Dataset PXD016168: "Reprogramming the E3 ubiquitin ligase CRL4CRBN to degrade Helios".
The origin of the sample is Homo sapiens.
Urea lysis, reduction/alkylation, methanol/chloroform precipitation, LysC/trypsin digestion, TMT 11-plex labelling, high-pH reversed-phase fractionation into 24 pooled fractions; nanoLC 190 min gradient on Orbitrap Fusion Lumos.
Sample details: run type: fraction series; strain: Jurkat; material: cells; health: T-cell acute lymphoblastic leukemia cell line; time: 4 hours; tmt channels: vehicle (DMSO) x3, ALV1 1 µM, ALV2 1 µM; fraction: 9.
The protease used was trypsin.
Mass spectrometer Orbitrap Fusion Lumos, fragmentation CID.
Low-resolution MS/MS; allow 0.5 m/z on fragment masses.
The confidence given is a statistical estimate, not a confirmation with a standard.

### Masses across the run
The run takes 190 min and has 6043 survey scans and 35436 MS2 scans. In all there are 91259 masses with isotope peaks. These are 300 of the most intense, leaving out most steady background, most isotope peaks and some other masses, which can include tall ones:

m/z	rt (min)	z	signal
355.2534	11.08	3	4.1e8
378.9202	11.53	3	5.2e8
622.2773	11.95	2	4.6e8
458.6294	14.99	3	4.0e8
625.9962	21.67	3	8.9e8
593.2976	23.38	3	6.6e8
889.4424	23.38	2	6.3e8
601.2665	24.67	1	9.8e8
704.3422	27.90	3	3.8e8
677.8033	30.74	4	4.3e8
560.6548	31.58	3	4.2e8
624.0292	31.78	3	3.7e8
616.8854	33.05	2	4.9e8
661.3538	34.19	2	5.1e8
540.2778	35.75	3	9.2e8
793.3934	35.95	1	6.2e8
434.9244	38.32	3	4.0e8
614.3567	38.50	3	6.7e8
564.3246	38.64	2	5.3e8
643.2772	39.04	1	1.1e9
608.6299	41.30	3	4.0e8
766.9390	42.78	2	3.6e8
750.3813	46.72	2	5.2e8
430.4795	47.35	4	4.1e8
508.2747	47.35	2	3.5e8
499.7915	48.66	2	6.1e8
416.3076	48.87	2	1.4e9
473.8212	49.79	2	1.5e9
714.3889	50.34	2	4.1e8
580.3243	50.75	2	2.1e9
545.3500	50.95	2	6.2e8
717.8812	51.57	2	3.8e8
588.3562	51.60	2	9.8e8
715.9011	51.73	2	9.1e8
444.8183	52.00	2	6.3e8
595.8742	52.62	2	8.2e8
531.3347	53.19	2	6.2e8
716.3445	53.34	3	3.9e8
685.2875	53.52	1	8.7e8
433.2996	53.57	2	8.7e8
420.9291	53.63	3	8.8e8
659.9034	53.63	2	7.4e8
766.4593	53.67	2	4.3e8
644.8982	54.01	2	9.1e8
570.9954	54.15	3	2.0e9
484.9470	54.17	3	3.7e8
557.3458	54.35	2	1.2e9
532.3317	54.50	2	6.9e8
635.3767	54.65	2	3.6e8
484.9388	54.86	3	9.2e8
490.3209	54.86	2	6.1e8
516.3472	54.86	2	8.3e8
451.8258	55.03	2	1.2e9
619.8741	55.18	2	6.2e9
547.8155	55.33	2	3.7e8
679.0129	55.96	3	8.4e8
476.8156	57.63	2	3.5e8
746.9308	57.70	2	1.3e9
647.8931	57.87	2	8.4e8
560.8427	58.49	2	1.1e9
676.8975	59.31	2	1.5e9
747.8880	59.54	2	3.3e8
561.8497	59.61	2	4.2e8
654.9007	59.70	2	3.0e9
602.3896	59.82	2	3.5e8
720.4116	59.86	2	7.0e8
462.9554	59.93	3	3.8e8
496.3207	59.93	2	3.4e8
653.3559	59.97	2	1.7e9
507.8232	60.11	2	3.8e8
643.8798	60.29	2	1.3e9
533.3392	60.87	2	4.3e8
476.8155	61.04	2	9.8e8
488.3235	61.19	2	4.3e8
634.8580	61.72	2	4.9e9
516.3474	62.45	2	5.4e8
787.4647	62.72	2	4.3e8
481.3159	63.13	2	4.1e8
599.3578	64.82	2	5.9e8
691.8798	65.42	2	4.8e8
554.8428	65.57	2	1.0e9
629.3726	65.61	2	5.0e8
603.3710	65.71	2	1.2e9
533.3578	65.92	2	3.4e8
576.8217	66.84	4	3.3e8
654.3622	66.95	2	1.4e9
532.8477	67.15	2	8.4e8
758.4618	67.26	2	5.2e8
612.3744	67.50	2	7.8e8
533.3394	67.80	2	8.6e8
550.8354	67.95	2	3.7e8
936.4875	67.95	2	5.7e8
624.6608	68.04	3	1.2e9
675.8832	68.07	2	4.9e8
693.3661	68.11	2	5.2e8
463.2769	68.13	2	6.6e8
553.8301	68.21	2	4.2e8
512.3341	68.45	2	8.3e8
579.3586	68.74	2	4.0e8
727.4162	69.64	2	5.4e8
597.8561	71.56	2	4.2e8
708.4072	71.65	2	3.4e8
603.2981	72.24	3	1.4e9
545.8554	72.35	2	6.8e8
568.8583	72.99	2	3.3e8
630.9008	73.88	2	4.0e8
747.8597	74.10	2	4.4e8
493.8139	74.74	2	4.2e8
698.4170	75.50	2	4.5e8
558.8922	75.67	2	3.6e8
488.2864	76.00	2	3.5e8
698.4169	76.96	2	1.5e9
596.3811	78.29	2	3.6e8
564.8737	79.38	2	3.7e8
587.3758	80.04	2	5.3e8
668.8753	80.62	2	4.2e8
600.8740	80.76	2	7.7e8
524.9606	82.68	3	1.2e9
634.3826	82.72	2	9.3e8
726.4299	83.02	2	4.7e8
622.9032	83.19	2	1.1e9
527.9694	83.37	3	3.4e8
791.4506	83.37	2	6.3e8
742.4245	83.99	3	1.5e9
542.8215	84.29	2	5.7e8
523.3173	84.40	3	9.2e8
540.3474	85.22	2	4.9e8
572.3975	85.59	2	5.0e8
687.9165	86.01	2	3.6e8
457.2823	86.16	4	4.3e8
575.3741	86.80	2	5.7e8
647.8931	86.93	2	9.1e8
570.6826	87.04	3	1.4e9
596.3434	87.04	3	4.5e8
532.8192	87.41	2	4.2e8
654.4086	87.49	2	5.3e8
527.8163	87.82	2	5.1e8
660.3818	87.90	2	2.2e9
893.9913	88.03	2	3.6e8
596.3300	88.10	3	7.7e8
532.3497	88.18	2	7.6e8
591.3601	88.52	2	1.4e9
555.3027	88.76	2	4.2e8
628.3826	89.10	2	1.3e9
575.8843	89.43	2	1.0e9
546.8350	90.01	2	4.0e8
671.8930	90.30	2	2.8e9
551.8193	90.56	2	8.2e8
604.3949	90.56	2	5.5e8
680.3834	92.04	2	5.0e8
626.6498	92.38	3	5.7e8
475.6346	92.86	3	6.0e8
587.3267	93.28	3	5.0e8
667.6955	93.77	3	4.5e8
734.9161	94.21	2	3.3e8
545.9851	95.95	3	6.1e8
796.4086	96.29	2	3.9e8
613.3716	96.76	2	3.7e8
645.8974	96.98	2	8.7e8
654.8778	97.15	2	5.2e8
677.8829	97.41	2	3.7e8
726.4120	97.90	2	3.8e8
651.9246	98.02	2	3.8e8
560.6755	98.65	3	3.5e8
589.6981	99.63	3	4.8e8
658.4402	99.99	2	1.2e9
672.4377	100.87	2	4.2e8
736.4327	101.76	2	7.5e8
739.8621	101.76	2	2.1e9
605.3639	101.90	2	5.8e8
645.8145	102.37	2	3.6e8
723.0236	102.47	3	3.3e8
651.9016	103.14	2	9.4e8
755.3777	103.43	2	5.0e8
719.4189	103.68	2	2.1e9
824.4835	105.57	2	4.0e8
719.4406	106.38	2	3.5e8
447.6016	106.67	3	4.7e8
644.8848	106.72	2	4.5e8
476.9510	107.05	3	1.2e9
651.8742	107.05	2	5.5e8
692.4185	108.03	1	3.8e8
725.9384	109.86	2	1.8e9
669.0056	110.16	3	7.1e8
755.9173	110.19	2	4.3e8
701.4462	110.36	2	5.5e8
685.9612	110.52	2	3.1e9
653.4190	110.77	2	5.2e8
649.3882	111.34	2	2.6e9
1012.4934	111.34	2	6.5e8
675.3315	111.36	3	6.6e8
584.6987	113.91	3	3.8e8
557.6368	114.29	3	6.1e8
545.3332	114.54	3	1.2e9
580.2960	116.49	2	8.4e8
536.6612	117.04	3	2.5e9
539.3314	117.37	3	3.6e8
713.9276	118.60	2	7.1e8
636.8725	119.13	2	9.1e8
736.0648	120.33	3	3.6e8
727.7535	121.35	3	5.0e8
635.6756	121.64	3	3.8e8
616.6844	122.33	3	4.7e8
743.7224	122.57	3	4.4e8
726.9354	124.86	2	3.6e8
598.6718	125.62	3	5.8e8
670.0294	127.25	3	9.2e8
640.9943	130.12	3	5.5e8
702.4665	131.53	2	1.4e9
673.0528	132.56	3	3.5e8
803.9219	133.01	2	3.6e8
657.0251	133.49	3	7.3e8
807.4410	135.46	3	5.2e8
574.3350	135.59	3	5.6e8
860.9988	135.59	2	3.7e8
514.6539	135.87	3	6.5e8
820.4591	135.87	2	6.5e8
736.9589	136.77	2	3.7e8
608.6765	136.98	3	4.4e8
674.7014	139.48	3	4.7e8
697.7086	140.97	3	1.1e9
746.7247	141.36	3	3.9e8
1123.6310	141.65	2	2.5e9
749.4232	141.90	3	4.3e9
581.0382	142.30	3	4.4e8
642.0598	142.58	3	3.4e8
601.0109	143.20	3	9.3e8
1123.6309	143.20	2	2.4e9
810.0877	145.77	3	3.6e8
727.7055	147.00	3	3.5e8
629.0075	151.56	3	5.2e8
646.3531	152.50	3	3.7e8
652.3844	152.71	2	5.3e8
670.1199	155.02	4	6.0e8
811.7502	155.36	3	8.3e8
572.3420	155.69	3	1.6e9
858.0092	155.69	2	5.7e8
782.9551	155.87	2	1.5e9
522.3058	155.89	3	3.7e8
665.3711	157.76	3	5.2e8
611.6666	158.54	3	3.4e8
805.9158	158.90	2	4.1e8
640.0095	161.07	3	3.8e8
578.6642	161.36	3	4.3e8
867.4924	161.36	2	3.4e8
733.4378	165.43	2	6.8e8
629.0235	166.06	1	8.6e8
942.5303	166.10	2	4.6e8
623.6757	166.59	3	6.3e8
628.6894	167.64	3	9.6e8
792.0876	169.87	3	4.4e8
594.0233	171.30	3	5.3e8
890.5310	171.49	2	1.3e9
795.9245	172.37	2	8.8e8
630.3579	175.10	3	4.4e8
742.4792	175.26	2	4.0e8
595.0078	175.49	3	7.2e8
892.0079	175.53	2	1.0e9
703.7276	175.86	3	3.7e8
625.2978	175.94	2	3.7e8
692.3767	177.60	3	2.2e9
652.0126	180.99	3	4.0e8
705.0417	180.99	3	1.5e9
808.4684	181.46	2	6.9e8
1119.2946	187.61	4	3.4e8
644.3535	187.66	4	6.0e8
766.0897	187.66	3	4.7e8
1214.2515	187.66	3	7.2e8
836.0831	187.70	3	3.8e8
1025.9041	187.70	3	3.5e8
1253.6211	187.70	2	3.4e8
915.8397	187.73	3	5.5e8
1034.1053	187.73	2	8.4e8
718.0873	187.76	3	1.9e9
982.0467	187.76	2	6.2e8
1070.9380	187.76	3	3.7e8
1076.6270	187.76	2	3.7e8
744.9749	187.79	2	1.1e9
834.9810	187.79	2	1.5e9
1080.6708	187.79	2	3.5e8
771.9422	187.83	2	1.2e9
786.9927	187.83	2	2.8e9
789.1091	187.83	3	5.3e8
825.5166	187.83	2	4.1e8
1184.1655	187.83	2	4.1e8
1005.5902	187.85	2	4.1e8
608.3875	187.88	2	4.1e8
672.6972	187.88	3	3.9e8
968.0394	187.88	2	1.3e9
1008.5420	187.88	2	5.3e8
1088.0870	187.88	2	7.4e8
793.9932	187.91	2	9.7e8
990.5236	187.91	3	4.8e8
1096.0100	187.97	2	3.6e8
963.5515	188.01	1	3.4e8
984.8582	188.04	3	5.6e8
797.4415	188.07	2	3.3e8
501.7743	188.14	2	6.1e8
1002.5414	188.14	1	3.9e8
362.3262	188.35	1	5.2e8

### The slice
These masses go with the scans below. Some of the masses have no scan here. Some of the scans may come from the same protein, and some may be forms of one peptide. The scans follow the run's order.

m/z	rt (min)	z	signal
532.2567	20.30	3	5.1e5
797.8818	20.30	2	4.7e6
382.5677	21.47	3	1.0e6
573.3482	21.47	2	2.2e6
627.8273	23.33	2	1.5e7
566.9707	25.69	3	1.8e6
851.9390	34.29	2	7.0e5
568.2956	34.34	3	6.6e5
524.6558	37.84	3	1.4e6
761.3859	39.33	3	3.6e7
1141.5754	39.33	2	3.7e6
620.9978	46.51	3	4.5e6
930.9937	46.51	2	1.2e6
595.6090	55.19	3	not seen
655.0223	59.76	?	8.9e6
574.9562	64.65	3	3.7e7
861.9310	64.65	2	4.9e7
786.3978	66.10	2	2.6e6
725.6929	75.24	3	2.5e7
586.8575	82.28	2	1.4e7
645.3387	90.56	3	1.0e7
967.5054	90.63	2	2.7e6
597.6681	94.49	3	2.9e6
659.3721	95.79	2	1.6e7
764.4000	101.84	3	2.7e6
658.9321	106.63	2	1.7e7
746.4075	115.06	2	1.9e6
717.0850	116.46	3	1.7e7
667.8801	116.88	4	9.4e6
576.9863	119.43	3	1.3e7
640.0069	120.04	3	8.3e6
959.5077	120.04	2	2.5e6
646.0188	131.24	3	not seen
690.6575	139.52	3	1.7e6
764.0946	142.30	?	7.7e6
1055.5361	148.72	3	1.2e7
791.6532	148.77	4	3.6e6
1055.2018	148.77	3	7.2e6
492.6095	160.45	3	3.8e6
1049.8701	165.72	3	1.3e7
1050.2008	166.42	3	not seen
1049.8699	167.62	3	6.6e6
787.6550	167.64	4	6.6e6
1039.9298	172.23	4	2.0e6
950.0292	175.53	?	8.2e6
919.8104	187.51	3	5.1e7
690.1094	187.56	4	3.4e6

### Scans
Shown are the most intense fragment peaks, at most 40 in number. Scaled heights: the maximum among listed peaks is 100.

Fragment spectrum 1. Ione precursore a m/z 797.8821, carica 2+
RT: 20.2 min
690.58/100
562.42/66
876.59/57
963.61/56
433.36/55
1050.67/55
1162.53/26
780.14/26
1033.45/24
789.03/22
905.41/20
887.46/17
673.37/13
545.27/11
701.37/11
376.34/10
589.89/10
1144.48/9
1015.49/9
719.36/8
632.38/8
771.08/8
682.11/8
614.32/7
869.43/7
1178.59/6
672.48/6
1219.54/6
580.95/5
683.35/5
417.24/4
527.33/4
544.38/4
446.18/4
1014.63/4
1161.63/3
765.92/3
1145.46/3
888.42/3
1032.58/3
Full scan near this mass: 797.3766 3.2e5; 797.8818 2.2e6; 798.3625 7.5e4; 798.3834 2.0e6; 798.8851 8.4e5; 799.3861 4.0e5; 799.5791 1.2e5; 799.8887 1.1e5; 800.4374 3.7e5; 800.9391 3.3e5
What each peak is: 376.34 (y1); 433.36 (y2); 562.42 (y3); 690.58 (y4); 876.59 (y5); 963.61 (y6); 1050.67 (y7); 1178.59 (y8); 589.89 (y8++); 417.24 (b4); 545.27 (b5); 632.38 (b6); 719.36 (b7); 905.41 (b8); 1033.45 (b9); 1162.53 (b10); 1219.54 (b11); 544.38 (y3-H2O); 672.48 (y4-H2O); 673.37 (y4-NH3); 1032.58 (y7-H2O); 1161.63 (y8-NH3); 580.95 (y8-H2O++); 527.33 (b5-H2O); 614.32 (b6-H2O); 701.37 (b7-H2O); 887.46 (b8-H2O); 1015.49 (b9-H2O); 1144.48 (b10-H2O); 789.03 (parent-H2O++)
Plausible peptides:
- VDSDQSSWQEGK(tmt) (high)

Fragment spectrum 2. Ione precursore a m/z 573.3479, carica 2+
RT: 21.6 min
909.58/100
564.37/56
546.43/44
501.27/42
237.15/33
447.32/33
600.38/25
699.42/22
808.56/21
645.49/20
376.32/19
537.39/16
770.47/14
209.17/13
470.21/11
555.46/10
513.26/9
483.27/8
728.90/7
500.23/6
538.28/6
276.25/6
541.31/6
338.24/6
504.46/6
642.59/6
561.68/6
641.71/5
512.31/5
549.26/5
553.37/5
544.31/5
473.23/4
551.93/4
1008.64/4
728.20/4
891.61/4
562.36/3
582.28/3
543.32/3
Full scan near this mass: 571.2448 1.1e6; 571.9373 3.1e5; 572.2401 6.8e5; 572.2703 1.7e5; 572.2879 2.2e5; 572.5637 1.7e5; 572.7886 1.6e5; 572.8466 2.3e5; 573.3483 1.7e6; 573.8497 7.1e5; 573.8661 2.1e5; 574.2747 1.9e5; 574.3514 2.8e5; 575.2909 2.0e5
What each peak is: 376.32 (y1); 447.32 (y2); 546.43 (y3); 645.49 (y4); 808.56 (y5); 909.58 (y6); 1008.64 (y7); 237.15 (b2); 338.24 (b3); 501.27 (b4); 600.38 (b5); 699.42 (b6); 770.47 (b7); 891.61 (y6-H2O); 483.27 (b4-H2O); 582.28 (b5-H2O); 209.17 (a2); 473.23 (a4); 564.37 (parent-H2O++)
Plausible peptides:
- HVTYVVAK(tmt) (high)

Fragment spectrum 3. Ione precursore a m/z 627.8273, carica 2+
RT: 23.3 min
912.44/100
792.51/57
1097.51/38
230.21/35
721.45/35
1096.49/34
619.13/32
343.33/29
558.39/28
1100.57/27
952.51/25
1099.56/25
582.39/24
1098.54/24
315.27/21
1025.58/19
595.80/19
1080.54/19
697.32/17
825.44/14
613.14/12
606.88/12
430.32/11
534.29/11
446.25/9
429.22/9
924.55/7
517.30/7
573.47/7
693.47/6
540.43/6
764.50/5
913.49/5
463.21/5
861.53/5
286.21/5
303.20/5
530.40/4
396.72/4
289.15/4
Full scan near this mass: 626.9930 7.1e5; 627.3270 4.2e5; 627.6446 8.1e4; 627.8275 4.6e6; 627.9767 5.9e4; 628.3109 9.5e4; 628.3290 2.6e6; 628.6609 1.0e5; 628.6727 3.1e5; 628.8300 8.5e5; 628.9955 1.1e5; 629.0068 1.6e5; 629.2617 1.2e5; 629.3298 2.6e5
What each peak is: 303.20 (y2); 463.21 (y3); 534.29 (y4); 697.32 (y5); 825.44 (y6); 912.44 (y7); 343.33 (b1); 430.32 (b2); 558.39 (b3); 721.45 (b4); 792.51 (b5); 952.51 (b6); 1080.54 (b7); 286.21 (y2-NH3); 446.25 (y3-NH3); 517.30 (y4-NH3); 540.43 (b3-H2O); 315.27 (a1); 530.40 (a3); 693.47 (a4); 764.50 (a5); 924.55 (a6); 619.13 (parent-H2O++); 913.49 (y7 isotope)
Plausible peptides:
- (tmt)-ISQYAC(cam)QR (high)

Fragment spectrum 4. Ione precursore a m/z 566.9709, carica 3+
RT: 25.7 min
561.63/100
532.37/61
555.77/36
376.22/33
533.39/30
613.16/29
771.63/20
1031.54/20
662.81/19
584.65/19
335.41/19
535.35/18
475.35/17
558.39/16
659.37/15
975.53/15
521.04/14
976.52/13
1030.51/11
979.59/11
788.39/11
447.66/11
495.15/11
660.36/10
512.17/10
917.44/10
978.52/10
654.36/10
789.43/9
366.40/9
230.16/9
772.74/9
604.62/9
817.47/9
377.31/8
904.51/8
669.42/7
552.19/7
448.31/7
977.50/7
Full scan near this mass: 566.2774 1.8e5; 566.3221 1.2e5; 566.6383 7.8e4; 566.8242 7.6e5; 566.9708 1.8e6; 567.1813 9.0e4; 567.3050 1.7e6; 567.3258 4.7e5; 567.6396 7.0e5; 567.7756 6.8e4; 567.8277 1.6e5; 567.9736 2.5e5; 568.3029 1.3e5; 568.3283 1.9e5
What each peak is: 376.22 (y1); 475.35 (y2); 532.37 (y3); 669.42 (y4); 335.41 (y4++); 521.04 (y7++); 659.37 (b4); 788.39 (b5); 1030.51 (b7); 662.81 (b10++); 377.31 (y1 isotope)
Plausible peptides:
- (tmt)-GWGEEQNHGVK(tmt) (high)

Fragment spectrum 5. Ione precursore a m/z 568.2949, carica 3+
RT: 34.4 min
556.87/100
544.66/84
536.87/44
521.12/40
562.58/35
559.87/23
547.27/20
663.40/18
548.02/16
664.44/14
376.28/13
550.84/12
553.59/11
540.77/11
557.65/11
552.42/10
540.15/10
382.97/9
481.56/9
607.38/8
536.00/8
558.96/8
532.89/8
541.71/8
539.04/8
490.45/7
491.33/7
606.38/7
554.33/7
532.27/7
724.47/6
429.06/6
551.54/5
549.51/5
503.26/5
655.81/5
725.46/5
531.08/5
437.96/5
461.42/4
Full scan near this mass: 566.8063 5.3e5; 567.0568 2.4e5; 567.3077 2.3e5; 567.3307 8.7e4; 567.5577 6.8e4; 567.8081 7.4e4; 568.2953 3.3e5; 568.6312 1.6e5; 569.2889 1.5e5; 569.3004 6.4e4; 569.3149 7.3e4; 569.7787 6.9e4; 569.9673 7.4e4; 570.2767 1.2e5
What each peak is: 376.28 (y1); 491.33 (y2); 606.38 (y3); 663.40 (y4); 382.97 (y5++); 490.45 (y7++); 724.47 (b4); 521.12 (b7++); 562.58 (parent-H2O+++)
Plausible peptides:
- (tmt)-AYPYSQTGDDK(tmt) (fairly high)

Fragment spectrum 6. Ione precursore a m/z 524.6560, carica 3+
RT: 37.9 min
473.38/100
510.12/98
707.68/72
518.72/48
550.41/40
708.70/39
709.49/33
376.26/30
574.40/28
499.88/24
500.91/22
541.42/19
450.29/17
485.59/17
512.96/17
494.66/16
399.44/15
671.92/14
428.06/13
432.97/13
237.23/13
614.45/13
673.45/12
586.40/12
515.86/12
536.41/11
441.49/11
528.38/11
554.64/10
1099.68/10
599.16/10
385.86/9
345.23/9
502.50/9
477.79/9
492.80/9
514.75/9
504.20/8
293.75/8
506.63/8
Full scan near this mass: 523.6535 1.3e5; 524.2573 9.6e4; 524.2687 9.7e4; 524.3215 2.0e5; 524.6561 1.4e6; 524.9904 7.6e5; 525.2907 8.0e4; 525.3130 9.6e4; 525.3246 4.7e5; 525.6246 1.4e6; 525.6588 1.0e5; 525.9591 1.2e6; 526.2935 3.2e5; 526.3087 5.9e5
What each peak is: 376.26 (y1); 473.38 (y2); 237.23 (y2++); 574.40 (y3); 673.45 (y4); 536.41 (y8++); 614.45 (y9++); 345.23 (b1); 450.29 (b6++); 499.88 (b7++); 1099.68 (b8); 550.41 (b8++); 599.16 (b9++); 441.49 (b6-H2O++); 541.42 (b8-H2O++); 518.72 (parent-H2O+++)
Plausible peptides:
- (tmt)-DRPSLTVTPK(tmt) (high)

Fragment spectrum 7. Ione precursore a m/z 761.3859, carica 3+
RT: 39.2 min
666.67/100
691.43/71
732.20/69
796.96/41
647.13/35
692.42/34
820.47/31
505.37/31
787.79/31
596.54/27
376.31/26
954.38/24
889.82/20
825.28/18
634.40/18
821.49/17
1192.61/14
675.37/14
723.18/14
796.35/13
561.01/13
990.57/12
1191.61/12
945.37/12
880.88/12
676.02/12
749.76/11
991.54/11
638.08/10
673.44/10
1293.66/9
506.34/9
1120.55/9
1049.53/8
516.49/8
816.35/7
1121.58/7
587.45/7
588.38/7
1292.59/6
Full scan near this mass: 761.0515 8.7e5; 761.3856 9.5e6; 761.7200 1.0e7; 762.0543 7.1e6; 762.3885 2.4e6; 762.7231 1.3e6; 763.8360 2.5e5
What each peak is: 376.31 (y1); 505.37 (y2); 634.40 (y3); 691.43 (y4); 820.47 (y5); 990.57 (y7); 588.38 (b4); 1049.53 (b9); 1120.55 (b10); 561.01 (b10++); 1191.61 (b11); 596.54 (b11++); 1292.59 (b12); 647.13 (b12++); 796.35 (b15++); 825.28 (b16++); 889.82 (b17++); 954.38 (b18++); 516.49 (b9-H2O++); 587.45 (b11-H2O++); 638.08 (b12-H2O++); 666.67 (b13-H2O++); 675.37 (b5 or b13++); 732.20 (b14++ or y12++); 506.34 (y2 isotope); 692.42 (y4 isotope); 821.49 (y5 isotope); 1121.58 (b10 isotope)
Plausible peptides:
- (tmt)-GTEASSGTEAATGLEGEEK(tmt) (high)

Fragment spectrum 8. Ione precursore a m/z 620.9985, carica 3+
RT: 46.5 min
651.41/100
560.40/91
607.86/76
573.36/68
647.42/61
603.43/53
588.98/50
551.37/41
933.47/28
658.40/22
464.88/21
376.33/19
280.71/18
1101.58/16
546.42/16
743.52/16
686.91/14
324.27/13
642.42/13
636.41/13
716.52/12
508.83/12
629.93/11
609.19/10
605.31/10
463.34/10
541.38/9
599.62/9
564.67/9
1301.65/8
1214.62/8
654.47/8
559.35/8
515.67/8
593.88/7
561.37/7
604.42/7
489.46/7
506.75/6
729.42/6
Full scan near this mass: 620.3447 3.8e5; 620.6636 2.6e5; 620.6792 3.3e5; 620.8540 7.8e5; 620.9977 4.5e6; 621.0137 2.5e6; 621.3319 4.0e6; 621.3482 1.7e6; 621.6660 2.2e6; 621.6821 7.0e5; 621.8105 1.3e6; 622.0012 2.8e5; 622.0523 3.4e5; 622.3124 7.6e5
What each peak is: 376.33 (y1); 463.34 (y2); 560.40 (y3); 280.71 (y3++); 647.42 (y4); 324.27 (y4++); 464.88 (y7++); 933.47 (b6); 1101.58 (b8); 551.37 (b8++); 1214.62 (b9); 607.86 (b9++); 1301.65 (b10); 651.41 (b10++); 642.42 (b10-H2O++); 546.42 (a3); 743.52 (b12++ or y5-NH3); 561.37 (y3 isotope)
Plausible peptides:
- (tmt)-PC(cam)SEETPAISPSK(tmt) (high)

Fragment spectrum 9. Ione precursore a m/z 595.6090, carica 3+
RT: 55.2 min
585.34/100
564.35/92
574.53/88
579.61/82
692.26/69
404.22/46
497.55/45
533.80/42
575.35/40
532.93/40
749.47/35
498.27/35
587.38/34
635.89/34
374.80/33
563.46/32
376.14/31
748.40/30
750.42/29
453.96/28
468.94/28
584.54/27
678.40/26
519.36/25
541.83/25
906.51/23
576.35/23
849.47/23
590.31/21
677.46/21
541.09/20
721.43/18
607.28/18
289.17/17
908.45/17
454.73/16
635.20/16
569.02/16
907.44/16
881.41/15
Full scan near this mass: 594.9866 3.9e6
What each peak is: 289.17 (y2); 404.22 (y3); 574.53 (y5); 721.43 (y6); 849.47 (y8); 906.51 (y9); 453.96 (y9++); 519.36 (y10++); 677.46 (b4); 748.40 (b5); 468.94 (b7++); 497.55 (b8++); 532.93 (b9++); 635.20 (b11++); 575.35 (y5 isotope); 907.44 (y9 isotope)
Plausible peptides:
- (tmt)-MGQMAMGGAM(ox)GIN(deam)NR (medium)
- (tmt)-MGQMAMGGAM(ox)GINN(deam)R (very low)

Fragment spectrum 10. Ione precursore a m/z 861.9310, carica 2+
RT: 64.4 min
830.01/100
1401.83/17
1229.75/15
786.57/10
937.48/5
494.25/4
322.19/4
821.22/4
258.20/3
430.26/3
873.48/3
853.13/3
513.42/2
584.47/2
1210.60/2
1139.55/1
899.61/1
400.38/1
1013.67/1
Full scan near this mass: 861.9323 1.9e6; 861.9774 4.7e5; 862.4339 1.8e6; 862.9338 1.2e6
What each peak is: 322.19 (y2); 494.25 (y4); 937.48 (y8); 1139.55 (y10); 1210.60 (y11); 400.38 (b2); 513.42 (b3); 584.47 (b4); 786.57 (b6); 899.61 (b7); 1013.67 (b8); 1229.75 (b10); 1401.83 (b12); 853.13 (parent-H2O++)
Plausible peptides:
- (tmt)-GLLASDLNTDGDM(ox)R (high)

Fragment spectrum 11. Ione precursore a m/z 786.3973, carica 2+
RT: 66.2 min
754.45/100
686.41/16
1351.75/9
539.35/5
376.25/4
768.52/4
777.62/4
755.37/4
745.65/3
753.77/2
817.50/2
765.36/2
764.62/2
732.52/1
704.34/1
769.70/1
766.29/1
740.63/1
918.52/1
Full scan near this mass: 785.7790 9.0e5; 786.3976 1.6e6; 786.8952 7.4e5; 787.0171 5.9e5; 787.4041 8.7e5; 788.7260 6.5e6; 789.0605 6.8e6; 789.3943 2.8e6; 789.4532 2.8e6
What each peak is: 704.34 (b4); 817.50 (b5); 918.52 (b6); 539.35 (y9-H2O++); 686.41 (b4-H2O); 777.62 (parent-H2O++)
Plausible peptides:
- (tmt)-SC(cam)NLITGM(ox)FQR (medium)

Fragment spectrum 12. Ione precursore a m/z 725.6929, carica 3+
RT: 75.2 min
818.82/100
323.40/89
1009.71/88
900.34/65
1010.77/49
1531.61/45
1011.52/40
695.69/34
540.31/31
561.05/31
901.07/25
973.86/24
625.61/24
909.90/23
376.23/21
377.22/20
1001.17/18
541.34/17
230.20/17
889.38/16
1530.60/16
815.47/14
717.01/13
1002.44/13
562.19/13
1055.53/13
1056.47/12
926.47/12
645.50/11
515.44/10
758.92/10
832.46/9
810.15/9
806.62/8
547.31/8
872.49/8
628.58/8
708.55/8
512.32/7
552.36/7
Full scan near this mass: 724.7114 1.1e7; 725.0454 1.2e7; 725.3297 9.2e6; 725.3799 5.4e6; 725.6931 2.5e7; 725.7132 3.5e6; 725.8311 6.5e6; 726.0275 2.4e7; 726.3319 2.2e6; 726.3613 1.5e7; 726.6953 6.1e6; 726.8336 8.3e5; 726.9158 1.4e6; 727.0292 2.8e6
What each peak is: 376.23 (y1); 645.50 (y3); 323.40 (y3++); 889.38 (y5); 561.05 (y7++); 625.61 (y8++); 818.82 (y11++); 540.31 (b2); 926.47 (b5); 1055.53 (b6); 708.55 (b9++); 1530.60 (b10); 628.58 (y3-NH3); 872.49 (y5-NH3); 512.32 (a2); 900.34 (b12++ or y12++)
Plausible peptides:
- (tmt)-FYPC(cam)EEC(cam)AEDLRK(tmt) (high)

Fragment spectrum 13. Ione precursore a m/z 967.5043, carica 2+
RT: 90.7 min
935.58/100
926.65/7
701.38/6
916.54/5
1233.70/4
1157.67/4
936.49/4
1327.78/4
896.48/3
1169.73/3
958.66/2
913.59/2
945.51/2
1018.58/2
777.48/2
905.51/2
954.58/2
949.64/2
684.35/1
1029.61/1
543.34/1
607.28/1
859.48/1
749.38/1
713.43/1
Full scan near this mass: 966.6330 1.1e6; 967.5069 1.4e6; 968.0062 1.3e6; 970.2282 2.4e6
What each peak is: 701.38 (y6); 916.54 (y9); 1157.67 (y12); 1327.78 (y14); 777.48 (b5); 905.51 (b7); 1018.58 (b8); 1233.70 (b11); 958.66 (parent-H2O++)
Plausible peptides:
- (tmt)-TM(ox)EGIGAIGGTPPAFNR (fairly high)

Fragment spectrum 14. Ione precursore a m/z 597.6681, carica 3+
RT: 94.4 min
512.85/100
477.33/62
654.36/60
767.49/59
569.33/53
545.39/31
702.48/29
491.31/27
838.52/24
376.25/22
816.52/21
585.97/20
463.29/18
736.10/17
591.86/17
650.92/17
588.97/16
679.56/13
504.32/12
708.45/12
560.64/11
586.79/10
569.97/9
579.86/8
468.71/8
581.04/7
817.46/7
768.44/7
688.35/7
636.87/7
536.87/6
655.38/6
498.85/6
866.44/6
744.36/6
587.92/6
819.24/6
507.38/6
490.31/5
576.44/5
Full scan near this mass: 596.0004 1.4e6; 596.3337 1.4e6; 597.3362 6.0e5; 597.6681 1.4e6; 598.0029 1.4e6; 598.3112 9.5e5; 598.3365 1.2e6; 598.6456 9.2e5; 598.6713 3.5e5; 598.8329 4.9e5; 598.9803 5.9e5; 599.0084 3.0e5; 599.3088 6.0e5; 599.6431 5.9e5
What each peak is: 376.25 (y1); 491.31 (y2); 654.36 (y3); 767.49 (y4); 838.52 (y5); 545.39 (y7++); 702.48 (b4); 816.52 (b5); 477.33 (b6++); 512.85 (b7++); 569.33 (b8++); 708.45 (b10++); 591.86 (parent-H2O+++); 655.38 (y3 isotope); 768.44 (y4 isotope); 817.46 (b5 isotope)
Plausible peptides:
- (tmt)-MILDNHALYDK(tmt) (high)

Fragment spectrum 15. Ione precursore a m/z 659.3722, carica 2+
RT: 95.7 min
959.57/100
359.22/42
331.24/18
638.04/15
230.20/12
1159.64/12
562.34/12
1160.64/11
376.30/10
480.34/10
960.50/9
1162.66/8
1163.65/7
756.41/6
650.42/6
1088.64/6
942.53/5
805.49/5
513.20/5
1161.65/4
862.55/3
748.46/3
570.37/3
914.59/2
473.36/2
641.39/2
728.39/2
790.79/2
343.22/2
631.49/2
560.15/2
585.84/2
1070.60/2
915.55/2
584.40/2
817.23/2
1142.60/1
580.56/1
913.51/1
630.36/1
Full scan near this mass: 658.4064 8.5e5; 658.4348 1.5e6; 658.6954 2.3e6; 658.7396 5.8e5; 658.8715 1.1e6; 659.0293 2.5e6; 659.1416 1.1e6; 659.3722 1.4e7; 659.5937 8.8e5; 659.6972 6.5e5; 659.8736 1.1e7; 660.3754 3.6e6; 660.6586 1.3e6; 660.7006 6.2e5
What each peak is: 376.30 (y1); 562.34 (y2); 748.46 (y3); 805.49 (y4); 862.55 (y5); 959.57 (y6); 480.34 (y6++); 359.22 (b1); 513.20 (b3); 570.37 (b4); 756.41 (b5); 331.24 (a1); 728.39 (a5); 914.59 (a6); 650.42 (parent-H2O++); 960.50 (y6 isotope)
Plausible peptides:
- (tmt)-EPGGWWK(tmt) (high)

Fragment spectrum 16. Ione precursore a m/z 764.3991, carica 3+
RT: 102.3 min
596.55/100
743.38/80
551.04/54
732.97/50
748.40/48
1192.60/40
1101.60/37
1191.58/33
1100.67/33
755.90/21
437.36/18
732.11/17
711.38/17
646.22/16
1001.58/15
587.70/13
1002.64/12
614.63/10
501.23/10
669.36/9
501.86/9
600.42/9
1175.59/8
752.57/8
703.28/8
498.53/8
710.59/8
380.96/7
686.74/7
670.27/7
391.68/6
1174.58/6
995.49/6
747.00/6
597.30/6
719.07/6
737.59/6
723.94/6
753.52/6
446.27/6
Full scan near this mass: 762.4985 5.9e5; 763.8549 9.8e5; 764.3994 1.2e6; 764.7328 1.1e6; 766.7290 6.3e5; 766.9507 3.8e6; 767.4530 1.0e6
What each peak is: 752.57 (y4); 995.49 (y6); 498.53 (y6++); 1191.58 (y8); 596.55 (y8++); 646.22 (y9++); 600.42 (b3); 437.36 (b5++); 1001.58 (b6); 501.23 (b6++); 1100.67 (b7); 551.04 (b7++); 1174.58 (y8-NH3); 743.38 (b4-NH3); 1002.64 (b6 isotope)
Plausible peptides:
- (tmt)-EQIC(cam)LQVPVNENDM(ox)K(tmt) (fairly high)

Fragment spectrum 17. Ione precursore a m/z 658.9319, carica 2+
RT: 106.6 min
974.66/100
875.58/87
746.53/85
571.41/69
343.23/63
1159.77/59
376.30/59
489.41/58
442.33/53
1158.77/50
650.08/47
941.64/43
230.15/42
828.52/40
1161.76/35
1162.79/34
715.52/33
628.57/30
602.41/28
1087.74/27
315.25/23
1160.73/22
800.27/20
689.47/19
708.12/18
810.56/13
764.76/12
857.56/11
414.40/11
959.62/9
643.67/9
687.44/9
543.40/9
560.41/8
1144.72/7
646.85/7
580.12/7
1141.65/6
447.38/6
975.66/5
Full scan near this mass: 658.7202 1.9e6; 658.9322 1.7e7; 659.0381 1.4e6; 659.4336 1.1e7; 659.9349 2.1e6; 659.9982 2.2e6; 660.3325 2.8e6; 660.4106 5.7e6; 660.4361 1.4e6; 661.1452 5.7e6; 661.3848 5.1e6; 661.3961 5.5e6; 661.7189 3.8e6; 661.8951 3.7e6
What each peak is: 376.30 (y1); 489.41 (y2); 602.41 (y3); 689.47 (y4); 628.57 (b4); 715.52 (b5); 828.52 (b6); 941.64 (b7); 810.56 (b6-H2O); 687.44 (a5); 650.08 (parent-H2O++)
Plausible peptides:
- (tmt)-TLPSSLLK(tmt) (fairly high)

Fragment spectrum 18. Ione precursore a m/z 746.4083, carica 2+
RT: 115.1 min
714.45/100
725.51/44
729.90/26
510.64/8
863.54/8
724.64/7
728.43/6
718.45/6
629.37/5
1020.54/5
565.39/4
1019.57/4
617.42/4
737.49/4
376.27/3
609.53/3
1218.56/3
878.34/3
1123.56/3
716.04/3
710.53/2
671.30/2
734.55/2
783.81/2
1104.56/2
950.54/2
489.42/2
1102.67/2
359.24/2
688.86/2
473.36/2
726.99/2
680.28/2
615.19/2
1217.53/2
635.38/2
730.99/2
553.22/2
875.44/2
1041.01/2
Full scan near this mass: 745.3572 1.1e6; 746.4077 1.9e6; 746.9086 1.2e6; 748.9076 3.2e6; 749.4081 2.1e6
What each peak is: 629.37 (y5); 863.54 (b5); 1123.56 (b7); 617.42 (b3-H2O); 737.49 (parent-H2O++)
Plausible peptides:
- (tmt)-EYLLDM(ox)IPPR (fairly high)

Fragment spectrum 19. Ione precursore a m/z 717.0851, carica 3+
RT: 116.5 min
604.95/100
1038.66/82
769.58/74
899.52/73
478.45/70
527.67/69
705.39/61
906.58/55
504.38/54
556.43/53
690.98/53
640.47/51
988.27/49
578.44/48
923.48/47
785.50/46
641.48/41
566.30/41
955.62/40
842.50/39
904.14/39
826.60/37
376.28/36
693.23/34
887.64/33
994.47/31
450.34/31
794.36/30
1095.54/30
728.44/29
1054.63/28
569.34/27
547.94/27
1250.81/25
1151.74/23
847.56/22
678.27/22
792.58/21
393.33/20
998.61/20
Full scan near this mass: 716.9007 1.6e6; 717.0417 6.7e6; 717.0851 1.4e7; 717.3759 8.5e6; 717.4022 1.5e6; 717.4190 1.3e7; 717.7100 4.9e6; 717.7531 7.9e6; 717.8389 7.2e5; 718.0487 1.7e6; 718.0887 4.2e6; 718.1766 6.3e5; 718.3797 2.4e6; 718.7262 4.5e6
What each peak is: 376.28 (y1); 504.38 (y2); 641.48 (y3); 728.44 (y4); 785.50 (y5); 393.33 (y5++); 899.52 (y6); 450.34 (y6++); 998.61 (y7); 556.43 (y8++); 690.98 (y11++); 847.56 (y14++); 904.14 (y15++); 640.47 (b4); 769.58 (b5); 826.60 (b6); 923.48 (b7); 1038.66 (b8); 1151.74 (b9); 1250.81 (b10); 887.64 (b15++)
Plausible peptides:
- (tmt)-IIAIEGPDLVNGSHQK(tmt) (high)

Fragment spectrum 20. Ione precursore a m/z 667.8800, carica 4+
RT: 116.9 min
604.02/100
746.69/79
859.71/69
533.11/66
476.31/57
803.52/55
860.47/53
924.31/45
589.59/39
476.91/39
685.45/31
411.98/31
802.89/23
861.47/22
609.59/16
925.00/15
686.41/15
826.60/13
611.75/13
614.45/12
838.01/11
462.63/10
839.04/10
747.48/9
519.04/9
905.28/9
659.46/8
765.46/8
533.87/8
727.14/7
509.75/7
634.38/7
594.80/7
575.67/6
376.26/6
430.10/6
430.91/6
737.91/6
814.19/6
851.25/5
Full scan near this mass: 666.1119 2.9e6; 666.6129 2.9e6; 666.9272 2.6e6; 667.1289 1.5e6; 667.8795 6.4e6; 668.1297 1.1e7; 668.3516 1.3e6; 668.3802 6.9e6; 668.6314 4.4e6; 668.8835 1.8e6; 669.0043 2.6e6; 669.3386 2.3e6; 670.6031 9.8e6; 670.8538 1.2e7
What each peak is: 376.26 (y1); 634.38 (y3); 609.59 (y6++); 746.69 (y8++); 802.89 (y9++); 859.71 (y10++); 924.31 (y11++); 614.45 (b4); 685.45 (b5); 411.98 (b6++); 476.31 (b7++); 533.11 (b8++); 589.59 (b9++); 905.28 (b12++); 604.02 (b12+++); 765.46 (b16+++); 686.41 (b5 isotope)
Plausible peptides:
- (tmt)-ALTVAHELLC(cam)NK(tmt)PEEEK(tmt) (high)

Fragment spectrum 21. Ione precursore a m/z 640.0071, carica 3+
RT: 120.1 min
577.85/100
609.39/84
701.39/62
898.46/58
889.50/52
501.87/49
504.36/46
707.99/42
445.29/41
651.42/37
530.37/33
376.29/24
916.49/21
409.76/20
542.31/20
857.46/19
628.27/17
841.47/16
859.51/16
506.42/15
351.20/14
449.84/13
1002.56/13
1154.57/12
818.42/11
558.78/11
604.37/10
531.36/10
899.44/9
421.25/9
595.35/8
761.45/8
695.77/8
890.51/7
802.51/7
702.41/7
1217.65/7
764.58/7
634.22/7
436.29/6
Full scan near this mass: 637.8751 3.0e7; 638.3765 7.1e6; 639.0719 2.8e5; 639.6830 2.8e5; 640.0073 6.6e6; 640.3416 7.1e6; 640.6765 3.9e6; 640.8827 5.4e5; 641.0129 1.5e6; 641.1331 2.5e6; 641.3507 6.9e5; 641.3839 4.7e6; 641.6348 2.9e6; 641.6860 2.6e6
Compared with scan 13, the neutral mass is about 15.99 Da lighter. Recurring here: that scan's y6 and y9. Shifted by that mass: scan 13's b5 to 761.45, b7 to 889.50, b8 to 1002.56, b11 to 1217.65.
What each peak is: 436.29 (y3); 604.37 (y5); 701.39 (y6); 351.20 (y6++); 802.51 (y7); 859.51 (y8); 916.49 (y9); 761.45 (b5); 818.42 (b6); 409.76 (b6++); 889.50 (b7); 1002.56 (b8); 501.87 (b8++); 530.37 (b9++); 558.78 (b10++); 1217.65 (b11); 609.39 (b11++); 841.47 (y8-H2O); 421.25 (y8-H2O++); 449.84 (y9-H2O++); 506.42 (y10-H2O++); 445.29 (b7++ or b2-NH3); 634.22 (parent-H2O+++); 702.41 (y6 isotope); 890.51 (b7 isotope)
Plausible peptides:
- (tmt)-TMEGIGAIGGTPPAFNR (high)

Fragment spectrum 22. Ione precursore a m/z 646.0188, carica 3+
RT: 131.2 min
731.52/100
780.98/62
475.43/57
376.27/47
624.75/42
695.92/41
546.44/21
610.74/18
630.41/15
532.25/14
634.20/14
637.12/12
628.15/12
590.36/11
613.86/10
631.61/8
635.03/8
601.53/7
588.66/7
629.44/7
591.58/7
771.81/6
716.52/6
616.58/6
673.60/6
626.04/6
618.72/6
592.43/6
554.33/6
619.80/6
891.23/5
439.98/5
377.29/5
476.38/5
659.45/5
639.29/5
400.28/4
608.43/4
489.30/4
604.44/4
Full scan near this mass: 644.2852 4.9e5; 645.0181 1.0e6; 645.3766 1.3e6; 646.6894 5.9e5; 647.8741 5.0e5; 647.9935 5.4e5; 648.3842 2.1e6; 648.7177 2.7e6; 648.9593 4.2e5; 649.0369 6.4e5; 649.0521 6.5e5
What each peak is: 376.27 (y1); 475.43 (y2); 546.44 (y3); 659.45 (y4); 716.52 (y5); 554.33 (b8++); 610.74 (b9++); 639.29 (b10++); 695.92 (b11++); 731.52 (b12++); 780.98 (b13++); 630.41 (b4-H2O or b10-H2O++); 377.29 (y1 isotope); 476.38 (y2 isotope)
Plausible peptides:
- (tmt)-NGSC(cam)C(cam)IADLGLAVK(tmt) (fairly high)

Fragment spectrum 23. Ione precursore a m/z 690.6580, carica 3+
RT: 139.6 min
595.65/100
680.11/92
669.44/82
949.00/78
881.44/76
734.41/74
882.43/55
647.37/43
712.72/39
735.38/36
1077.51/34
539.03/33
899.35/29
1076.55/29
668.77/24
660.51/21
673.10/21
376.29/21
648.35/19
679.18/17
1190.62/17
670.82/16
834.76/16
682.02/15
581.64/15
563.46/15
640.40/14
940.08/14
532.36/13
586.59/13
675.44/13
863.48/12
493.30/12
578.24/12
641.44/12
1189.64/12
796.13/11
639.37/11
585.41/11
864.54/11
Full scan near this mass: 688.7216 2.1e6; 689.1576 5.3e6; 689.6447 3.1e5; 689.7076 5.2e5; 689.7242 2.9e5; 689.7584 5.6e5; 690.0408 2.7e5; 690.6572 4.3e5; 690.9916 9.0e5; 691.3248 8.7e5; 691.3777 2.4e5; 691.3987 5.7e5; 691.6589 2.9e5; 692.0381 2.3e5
What each peak is: none made
Plausible peptides: no reliable match

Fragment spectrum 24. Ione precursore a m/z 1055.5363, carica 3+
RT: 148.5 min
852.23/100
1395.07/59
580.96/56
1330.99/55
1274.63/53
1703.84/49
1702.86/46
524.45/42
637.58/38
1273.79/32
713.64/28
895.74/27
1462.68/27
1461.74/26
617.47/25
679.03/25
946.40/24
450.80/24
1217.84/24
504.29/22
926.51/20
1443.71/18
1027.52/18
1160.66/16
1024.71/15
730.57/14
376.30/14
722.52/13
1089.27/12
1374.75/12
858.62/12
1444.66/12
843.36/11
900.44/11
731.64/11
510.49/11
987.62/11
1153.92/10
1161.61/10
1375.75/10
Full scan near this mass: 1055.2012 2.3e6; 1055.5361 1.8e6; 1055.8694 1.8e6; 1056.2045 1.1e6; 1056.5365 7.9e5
What each peak is: 376.30 (y1); 504.29 (y2); 617.47 (y3); 730.57 (y4); 858.62 (y5); 987.62 (y6); 895.74 (y14++); 946.40 (y15++); 900.44 (b6); 450.80 (b6++); 524.45 (b7++); 1160.66 (b8); 580.96 (b8++); 1273.79 (b9); 637.58 (b9++); 1374.75 (b10); 1024.71 (b17++); 1089.27 (b18++); 1153.92 (b19++); 1217.84 (b20++); 1330.99 (b22++); 1395.07 (b23++); 679.03 (b10-H2O++); 722.52 (b11-H2O++ or y10-H2O++); 852.23 (y13++ or b14++); 1443.71 (b11-H2O or y10-H2O); 1461.74 (y10 or b11); 1702.86 (y13 or b14); 1161.61 (b8 isotope); 1375.75 (b10 isotope)
Plausible peptides:
- (tmt)-M(ox)GHDVDFLITSPGSTEDEEQLLQK(tmt) at M+1 (high)

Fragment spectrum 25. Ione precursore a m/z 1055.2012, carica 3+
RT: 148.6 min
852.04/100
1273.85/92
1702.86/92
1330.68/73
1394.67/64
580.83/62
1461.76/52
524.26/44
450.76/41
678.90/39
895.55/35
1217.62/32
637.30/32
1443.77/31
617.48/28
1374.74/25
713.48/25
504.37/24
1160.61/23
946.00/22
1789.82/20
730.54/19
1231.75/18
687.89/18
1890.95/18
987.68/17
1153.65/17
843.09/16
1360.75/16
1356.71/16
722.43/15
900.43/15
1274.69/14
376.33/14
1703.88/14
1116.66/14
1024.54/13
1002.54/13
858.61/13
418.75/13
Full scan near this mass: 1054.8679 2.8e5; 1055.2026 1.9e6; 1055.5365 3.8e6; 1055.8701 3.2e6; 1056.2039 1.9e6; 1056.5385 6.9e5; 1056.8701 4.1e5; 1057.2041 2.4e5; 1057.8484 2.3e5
What each peak is: 376.33 (y1); 504.37 (y2); 617.48 (y3); 730.54 (y4); 858.61 (y5); 987.68 (y6); 1116.66 (y7); 1231.75 (y8); 1360.75 (y9); 1789.82 (y14); 895.55 (y14++); 1890.95 (y15); 946.00 (y15++); 1002.54 (y16++); 900.43 (b6); 450.76 (b6++); 524.26 (b7++); 1160.61 (b8); 580.83 (b8++); 637.30 (b9++); 1374.74 (b10); 687.89 (b10++); 1024.54 (b17++); 1153.65 (b19++); 1217.62 (b20++); 1330.68 (b22++); 713.48 (y4-NH3); 722.43 (b11-H2O++ or y10-H2O++); 843.09 (b14-H2O++ or y13-H2O++); 852.04 (y13++ or b14++); 1273.85 (b21++ or b9); 1356.71 (b10-H2O or y22-H2O++); 1394.67 (b23++ or y23++); 1443.77 (b11-H2O or y10-H2O); 1461.76 (y10 or b11); 1702.86 (y13 or b14)
Plausible peptides:
- (tmt)-M(ox)GHDVDFLITSPGSTEDEEQLLQK(tmt) (high)

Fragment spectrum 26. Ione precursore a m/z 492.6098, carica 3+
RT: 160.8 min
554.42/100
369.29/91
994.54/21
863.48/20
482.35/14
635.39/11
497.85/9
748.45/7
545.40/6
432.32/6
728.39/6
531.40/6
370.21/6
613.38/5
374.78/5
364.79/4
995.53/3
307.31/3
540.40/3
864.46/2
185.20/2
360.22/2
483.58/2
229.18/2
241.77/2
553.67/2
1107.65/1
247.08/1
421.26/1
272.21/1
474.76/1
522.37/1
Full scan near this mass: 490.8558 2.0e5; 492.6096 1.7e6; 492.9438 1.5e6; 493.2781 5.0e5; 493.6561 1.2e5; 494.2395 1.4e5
Relative to scan 18, the neutral mass is about 15.99 Da lighter. The peaks in common include scan 18's b5. Moved by the same mass: scan 18's b7 to 1107.65, y5 to 613.38.
What each peak is: 272.21 (y2); 369.29 (y3); 185.20 (y3++); 482.35 (y4); 613.38 (y5); 307.31 (y5++); 728.39 (y6); 364.79 (y6++); 522.37 (b2); 635.39 (b3); 748.45 (b4); 374.78 (b4++); 863.48 (b5); 432.32 (b5++); 994.54 (b6); 497.85 (b6++); 1107.65 (b7); 554.42 (b7++); 545.40 (b7-H2O++); 370.21 (y3 isotope); 864.46 (b5 isotope); 995.53 (b6 isotope)
Plausible peptides:
- (tmt)-EYLLDMIPPR (high)

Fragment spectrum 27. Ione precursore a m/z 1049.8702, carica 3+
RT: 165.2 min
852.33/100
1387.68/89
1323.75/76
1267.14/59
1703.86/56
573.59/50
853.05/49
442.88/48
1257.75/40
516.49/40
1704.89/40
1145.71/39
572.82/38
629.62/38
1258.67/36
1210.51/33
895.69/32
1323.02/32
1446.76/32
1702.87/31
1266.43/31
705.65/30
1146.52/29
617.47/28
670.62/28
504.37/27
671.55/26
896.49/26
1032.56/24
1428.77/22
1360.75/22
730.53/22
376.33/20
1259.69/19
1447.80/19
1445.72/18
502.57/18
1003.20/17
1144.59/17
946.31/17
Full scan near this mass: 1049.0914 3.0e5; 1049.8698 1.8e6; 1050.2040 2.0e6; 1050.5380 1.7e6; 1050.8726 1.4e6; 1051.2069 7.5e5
Compared with scan 25, the neutral mass is about 15.99 Da lighter. Shared peaks include scan 25's y1, y2, y3, y4, y9, y14++ and y15++. Moved by the same mass, divided by the ion's charge: that scan's b6++ to 442.88, b7++ to 516.49, b8 to 1144.59, b8++ to 572.82, b9++ to 629.62.
What each peak is: 376.33 (y1); 504.37 (y2); 617.47 (y3); 730.53 (y4); 1360.75 (y9); 1702.87 (y13); 852.33 (y13++); 895.69 (y14++); 946.31 (y15++); 670.62 (b4); 442.88 (b6++); 516.49 (b7++); 1144.59 (b8); 572.82 (b8++); 1257.75 (b9); 629.62 (b9++); 1445.72 (b11); 1145.71 (b19++); 1266.43 (b21++); 1323.02 (b22++); 1428.77 (b11-NH3); 1258.67 (b9 isotope)
Plausible peptides:
- (tmt)-MGHDVDFLITSPGSTEDEEQLLQK(tmt) (high)

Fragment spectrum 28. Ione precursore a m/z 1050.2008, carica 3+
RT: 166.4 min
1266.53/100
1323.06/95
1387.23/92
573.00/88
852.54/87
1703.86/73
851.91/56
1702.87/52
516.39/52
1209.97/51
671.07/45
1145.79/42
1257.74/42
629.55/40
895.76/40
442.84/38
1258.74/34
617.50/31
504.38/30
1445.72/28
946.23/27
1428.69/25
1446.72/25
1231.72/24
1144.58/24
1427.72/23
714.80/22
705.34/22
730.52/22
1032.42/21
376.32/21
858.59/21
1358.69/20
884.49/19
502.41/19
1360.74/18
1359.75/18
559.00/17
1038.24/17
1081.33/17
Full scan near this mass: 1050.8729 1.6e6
What each peak is: none made
Plausible peptides: unassigned

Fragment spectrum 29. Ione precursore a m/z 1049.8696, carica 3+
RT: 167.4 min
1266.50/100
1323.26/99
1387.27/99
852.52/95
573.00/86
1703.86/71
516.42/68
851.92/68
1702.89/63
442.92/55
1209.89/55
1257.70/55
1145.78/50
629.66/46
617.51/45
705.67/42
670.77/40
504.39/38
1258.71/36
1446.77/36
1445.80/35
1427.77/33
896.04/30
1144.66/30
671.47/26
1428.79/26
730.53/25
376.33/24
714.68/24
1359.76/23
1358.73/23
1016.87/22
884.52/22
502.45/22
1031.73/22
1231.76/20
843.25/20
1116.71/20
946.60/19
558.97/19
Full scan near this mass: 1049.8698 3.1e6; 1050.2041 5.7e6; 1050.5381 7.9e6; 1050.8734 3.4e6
The same precursor as scan 27, but 2 min later. Recurring here: that scan's b19++, b21++, y1, y2, y3, y4, y13 and y13++.
What each peak is: 376.33 (y1); 504.39 (y2); 617.51 (y3); 730.53 (y4); 1116.71 (y7); 558.97 (y7++); 1231.76 (y8); 1702.89 (y13); 851.92 (y13++); 884.52 (b6); 442.92 (b6++); 1031.73 (b7); 516.42 (b7++); 1144.66 (b8); 573.00 (b8++); 1257.70 (b9); 629.66 (b9++); 1358.73 (b10); 1445.80 (b11); 1016.87 (b17++); 1145.78 (b19++); 1209.89 (b20++); 1266.50 (b21++); 1427.77 (b11-H2O); 1258.71 (b9 isotope); 1359.76 (b10 isotope); 1428.79 (b11-H2O isotope); 1446.77 (b11 isotope); 1703.86 (y13 isotope)
Plausible peptides:
- (tmt)-MGHDVDFLITSPGSTEDEEQLLQK(tmt) (high)

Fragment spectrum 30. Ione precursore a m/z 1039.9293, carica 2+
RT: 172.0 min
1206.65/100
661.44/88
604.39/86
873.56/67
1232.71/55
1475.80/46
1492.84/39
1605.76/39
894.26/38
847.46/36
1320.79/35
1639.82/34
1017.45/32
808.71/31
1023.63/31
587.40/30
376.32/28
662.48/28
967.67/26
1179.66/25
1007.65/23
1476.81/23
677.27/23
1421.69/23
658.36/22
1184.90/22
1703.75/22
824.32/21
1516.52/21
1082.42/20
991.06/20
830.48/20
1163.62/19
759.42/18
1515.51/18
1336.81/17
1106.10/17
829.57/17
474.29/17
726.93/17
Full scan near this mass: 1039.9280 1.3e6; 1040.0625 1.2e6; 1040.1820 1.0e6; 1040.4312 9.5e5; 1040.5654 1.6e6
What each peak is: none made
Plausible peptides: not identified

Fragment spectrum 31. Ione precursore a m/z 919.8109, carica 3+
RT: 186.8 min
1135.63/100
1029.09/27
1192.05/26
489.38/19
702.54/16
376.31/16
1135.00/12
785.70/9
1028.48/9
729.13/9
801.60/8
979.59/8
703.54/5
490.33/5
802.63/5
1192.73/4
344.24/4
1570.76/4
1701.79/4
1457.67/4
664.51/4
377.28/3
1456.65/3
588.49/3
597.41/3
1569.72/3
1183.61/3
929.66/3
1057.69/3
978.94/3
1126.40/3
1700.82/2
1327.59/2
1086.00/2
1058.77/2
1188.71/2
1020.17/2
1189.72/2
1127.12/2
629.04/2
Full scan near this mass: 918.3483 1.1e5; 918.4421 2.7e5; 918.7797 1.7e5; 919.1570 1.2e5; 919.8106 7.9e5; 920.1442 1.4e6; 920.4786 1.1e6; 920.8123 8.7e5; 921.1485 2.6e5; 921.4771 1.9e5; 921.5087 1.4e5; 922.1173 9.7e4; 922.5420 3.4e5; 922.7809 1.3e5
What each peak is: 376.31 (y1); 489.38 (y2); 588.49 (y3); 702.54 (y4); 801.60 (y5); 929.66 (y6); 1057.69 (y7); 1188.71 (y8); 344.24 (b1); 597.41 (b4); 1327.59 (b12); 664.51 (b12++); 1456.65 (b13); 729.13 (b13++); 1569.72 (b14); 785.70 (b14++); 1700.82 (b15); 978.94 (b17++); 1086.00 (b19++); 1135.00 (b20++); 1192.05 (b21++); 1028.48 (b18++ or a9); 377.28 (y1 isotope); 490.33 (y2 isotope); 703.54 (y4 isotope); 802.63 (y5 isotope); 1058.77 (y7 isotope)
Plausible peptides:
- (tmt)-NPGVGN(deam)GDDEAAELMQQVNVLK(tmt) (fairly high)

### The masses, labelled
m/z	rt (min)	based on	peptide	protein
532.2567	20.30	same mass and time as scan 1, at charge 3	VDSDQSSWQEGK(tmt)	DNTT
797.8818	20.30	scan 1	VDSDQSSWQEGK(tmt)	DNTT
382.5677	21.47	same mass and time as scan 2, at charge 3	HVTYVVAK(tmt)	FTSJ3
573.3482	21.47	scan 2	HVTYVVAK(tmt)	FTSJ3
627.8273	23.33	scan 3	(tmt)-ISQYAC(cam)QR	DNTT
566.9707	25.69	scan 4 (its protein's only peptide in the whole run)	(tmt)-GWGEEQNHGVK(tmt)	SENP2 (rests on one peptide)
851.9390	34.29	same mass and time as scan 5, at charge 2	(tmt)-AYPYSQTGDDK(tmt)	CEBPZ
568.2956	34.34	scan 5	(tmt)-AYPYSQTGDDK(tmt)	CEBPZ
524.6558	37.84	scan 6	(tmt)-DRPSLTVTPK(tmt)	HASPIN
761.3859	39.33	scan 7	(tmt)-GTEASSGTEAATGLEGEEK(tmt)	FTSJ3
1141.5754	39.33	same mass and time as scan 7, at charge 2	(tmt)-GTEASSGTEAATGLEGEEK(tmt)	FTSJ3
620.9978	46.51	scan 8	(tmt)-PC(cam)SEETPAISPSK(tmt)	a variant or close relative of DUT
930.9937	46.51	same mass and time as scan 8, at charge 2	(tmt)-PC(cam)SEETPAISPSK(tmt)	a variant or close relative of DUT
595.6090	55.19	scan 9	(tmt)-MGQMAMGGAM(ox)GIN(deam)NR (site uncertain)	NONO
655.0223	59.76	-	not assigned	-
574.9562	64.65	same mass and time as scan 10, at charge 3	(tmt)-GLLASDLNTDGDM(ox)R	GATAD2A
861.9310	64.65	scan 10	(tmt)-GLLASDLNTDGDM(ox)R	GATAD2A
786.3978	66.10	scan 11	(tmt)-SC(cam)NLITGM(ox)FQR (uncertain)	EEF1G, if the peptide is right
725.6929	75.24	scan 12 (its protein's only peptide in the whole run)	(tmt)-FYPC(cam)EEC(cam)AEDLRK(tmt)	GFER (rests on one peptide)
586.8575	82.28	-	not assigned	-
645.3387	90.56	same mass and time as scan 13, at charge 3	(tmt)-TM(ox)EGIGAIGGTPPAFNR	NONO
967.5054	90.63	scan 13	(tmt)-TM(ox)EGIGAIGGTPPAFNR	NONO
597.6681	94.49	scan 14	(tmt)-MILDNHALYDK(tmt)	DNTT
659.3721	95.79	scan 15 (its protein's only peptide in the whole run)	(tmt)-EPGGWWK(tmt)	PLCG2 (rests on one peptide)
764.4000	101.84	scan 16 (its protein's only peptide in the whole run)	(tmt)-EQIC(cam)LQVPVNENDM(ox)K(tmt)	MTHFS (rests on one peptide)
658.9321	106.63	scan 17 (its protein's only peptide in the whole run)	(tmt)-TLPSSLLK(tmt)	LRRC39 (rests on one peptide)
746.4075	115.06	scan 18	(tmt)-EYLLDM(ox)IPPR	GATAD2A (or a close relative)
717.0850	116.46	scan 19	(tmt)-IIAIEGPDLVNGSHQK(tmt)	HASPIN
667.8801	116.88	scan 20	(tmt)-ALTVAHELLC(cam)NK(tmt)PEEEK(tmt)	CEBPZ
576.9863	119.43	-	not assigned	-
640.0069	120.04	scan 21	(tmt)-TMEGIGAIGGTPPAFNR	NONO
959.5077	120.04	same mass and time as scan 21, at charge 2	(tmt)-TMEGIGAIGGTPPAFNR	NONO
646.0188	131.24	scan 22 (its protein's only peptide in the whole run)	(tmt)-NGSC(cam)C(cam)IADLGLAVK(tmt)	BMPR1A (rests on one peptide)
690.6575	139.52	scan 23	not assigned	-
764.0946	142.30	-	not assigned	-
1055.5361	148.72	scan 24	(tmt)-M(ox)GHDVDFLITSPGSTEDEEQLLQK(tmt) at M+1	DNTT
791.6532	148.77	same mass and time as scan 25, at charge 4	(tmt)-M(ox)GHDVDFLITSPGSTEDEEQLLQK(tmt)	DNTT
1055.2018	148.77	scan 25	(tmt)-M(ox)GHDVDFLITSPGSTEDEEQLLQK(tmt)	DNTT
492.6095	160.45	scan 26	(tmt)-EYLLDMIPPR	GATAD2A (or a close relative)
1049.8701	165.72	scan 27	(tmt)-MGHDVDFLITSPGSTEDEEQLLQK(tmt)	DNTT
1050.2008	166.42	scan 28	not assigned	-
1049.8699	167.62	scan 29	(tmt)-MGHDVDFLITSPGSTEDEEQLLQK(tmt)	DNTT
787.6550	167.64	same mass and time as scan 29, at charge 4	(tmt)-MGHDVDFLITSPGSTEDEEQLLQK(tmt)	DNTT
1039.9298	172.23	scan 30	not assigned	-
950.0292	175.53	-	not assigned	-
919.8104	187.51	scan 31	(tmt)-NPGVGN(deam)GDDEAAELMQQVNVLK(tmt)	MAPRE1
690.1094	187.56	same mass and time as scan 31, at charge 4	(tmt)-NPGVGN(deam)GDDEAAELMQQVNVLK(tmt)	MAPRE1

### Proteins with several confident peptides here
- Scans 1, 3, 14, 24, 25, 27 and 29: 4 peptides of DNA nucleotidylexotransferase (DNTT, P04053). These scans cover residues 150-157, 340-363, 414-425 and 469-479 of its 509 residues.
- Scans 2 and 7: 2 peptides of pre-rRNA 2'-O-ribose RNA methyltransferase FTSJ3 (FTSJ3, Q8IY81). These scans cover residues 594-612 and 797-804 of its 847 residues.
- Scans 5 and 20: 2 peptides of CCAAT/enhancer-binding protein zeta (CEBPZ, Q03701). These scans cover residues 365-381 and 493-503 of its 1054 residues.
- Scans 6 and 19: 2 peptides of Serine/threonine-protein kinase haspin (HASPIN, Q8TF76). These scans cover residues 90-99 and 512-527 of its 798 residues.
- Scans 9, 13 and 21: 2 peptides of Non-POU domain-containing octamer-binding protein (NONO, Q15233). These scans cover residues 384-398 and 440-456 of its 471 residues.
- Scans 10, 18 and 26: 2 peptides of Transcriptional repressor p66-alpha (GATAD2A, Q86YP4). These scans cover residues 34-47 and 615-624 of its 633 residues. 1 of the peptides could also come from a close relative.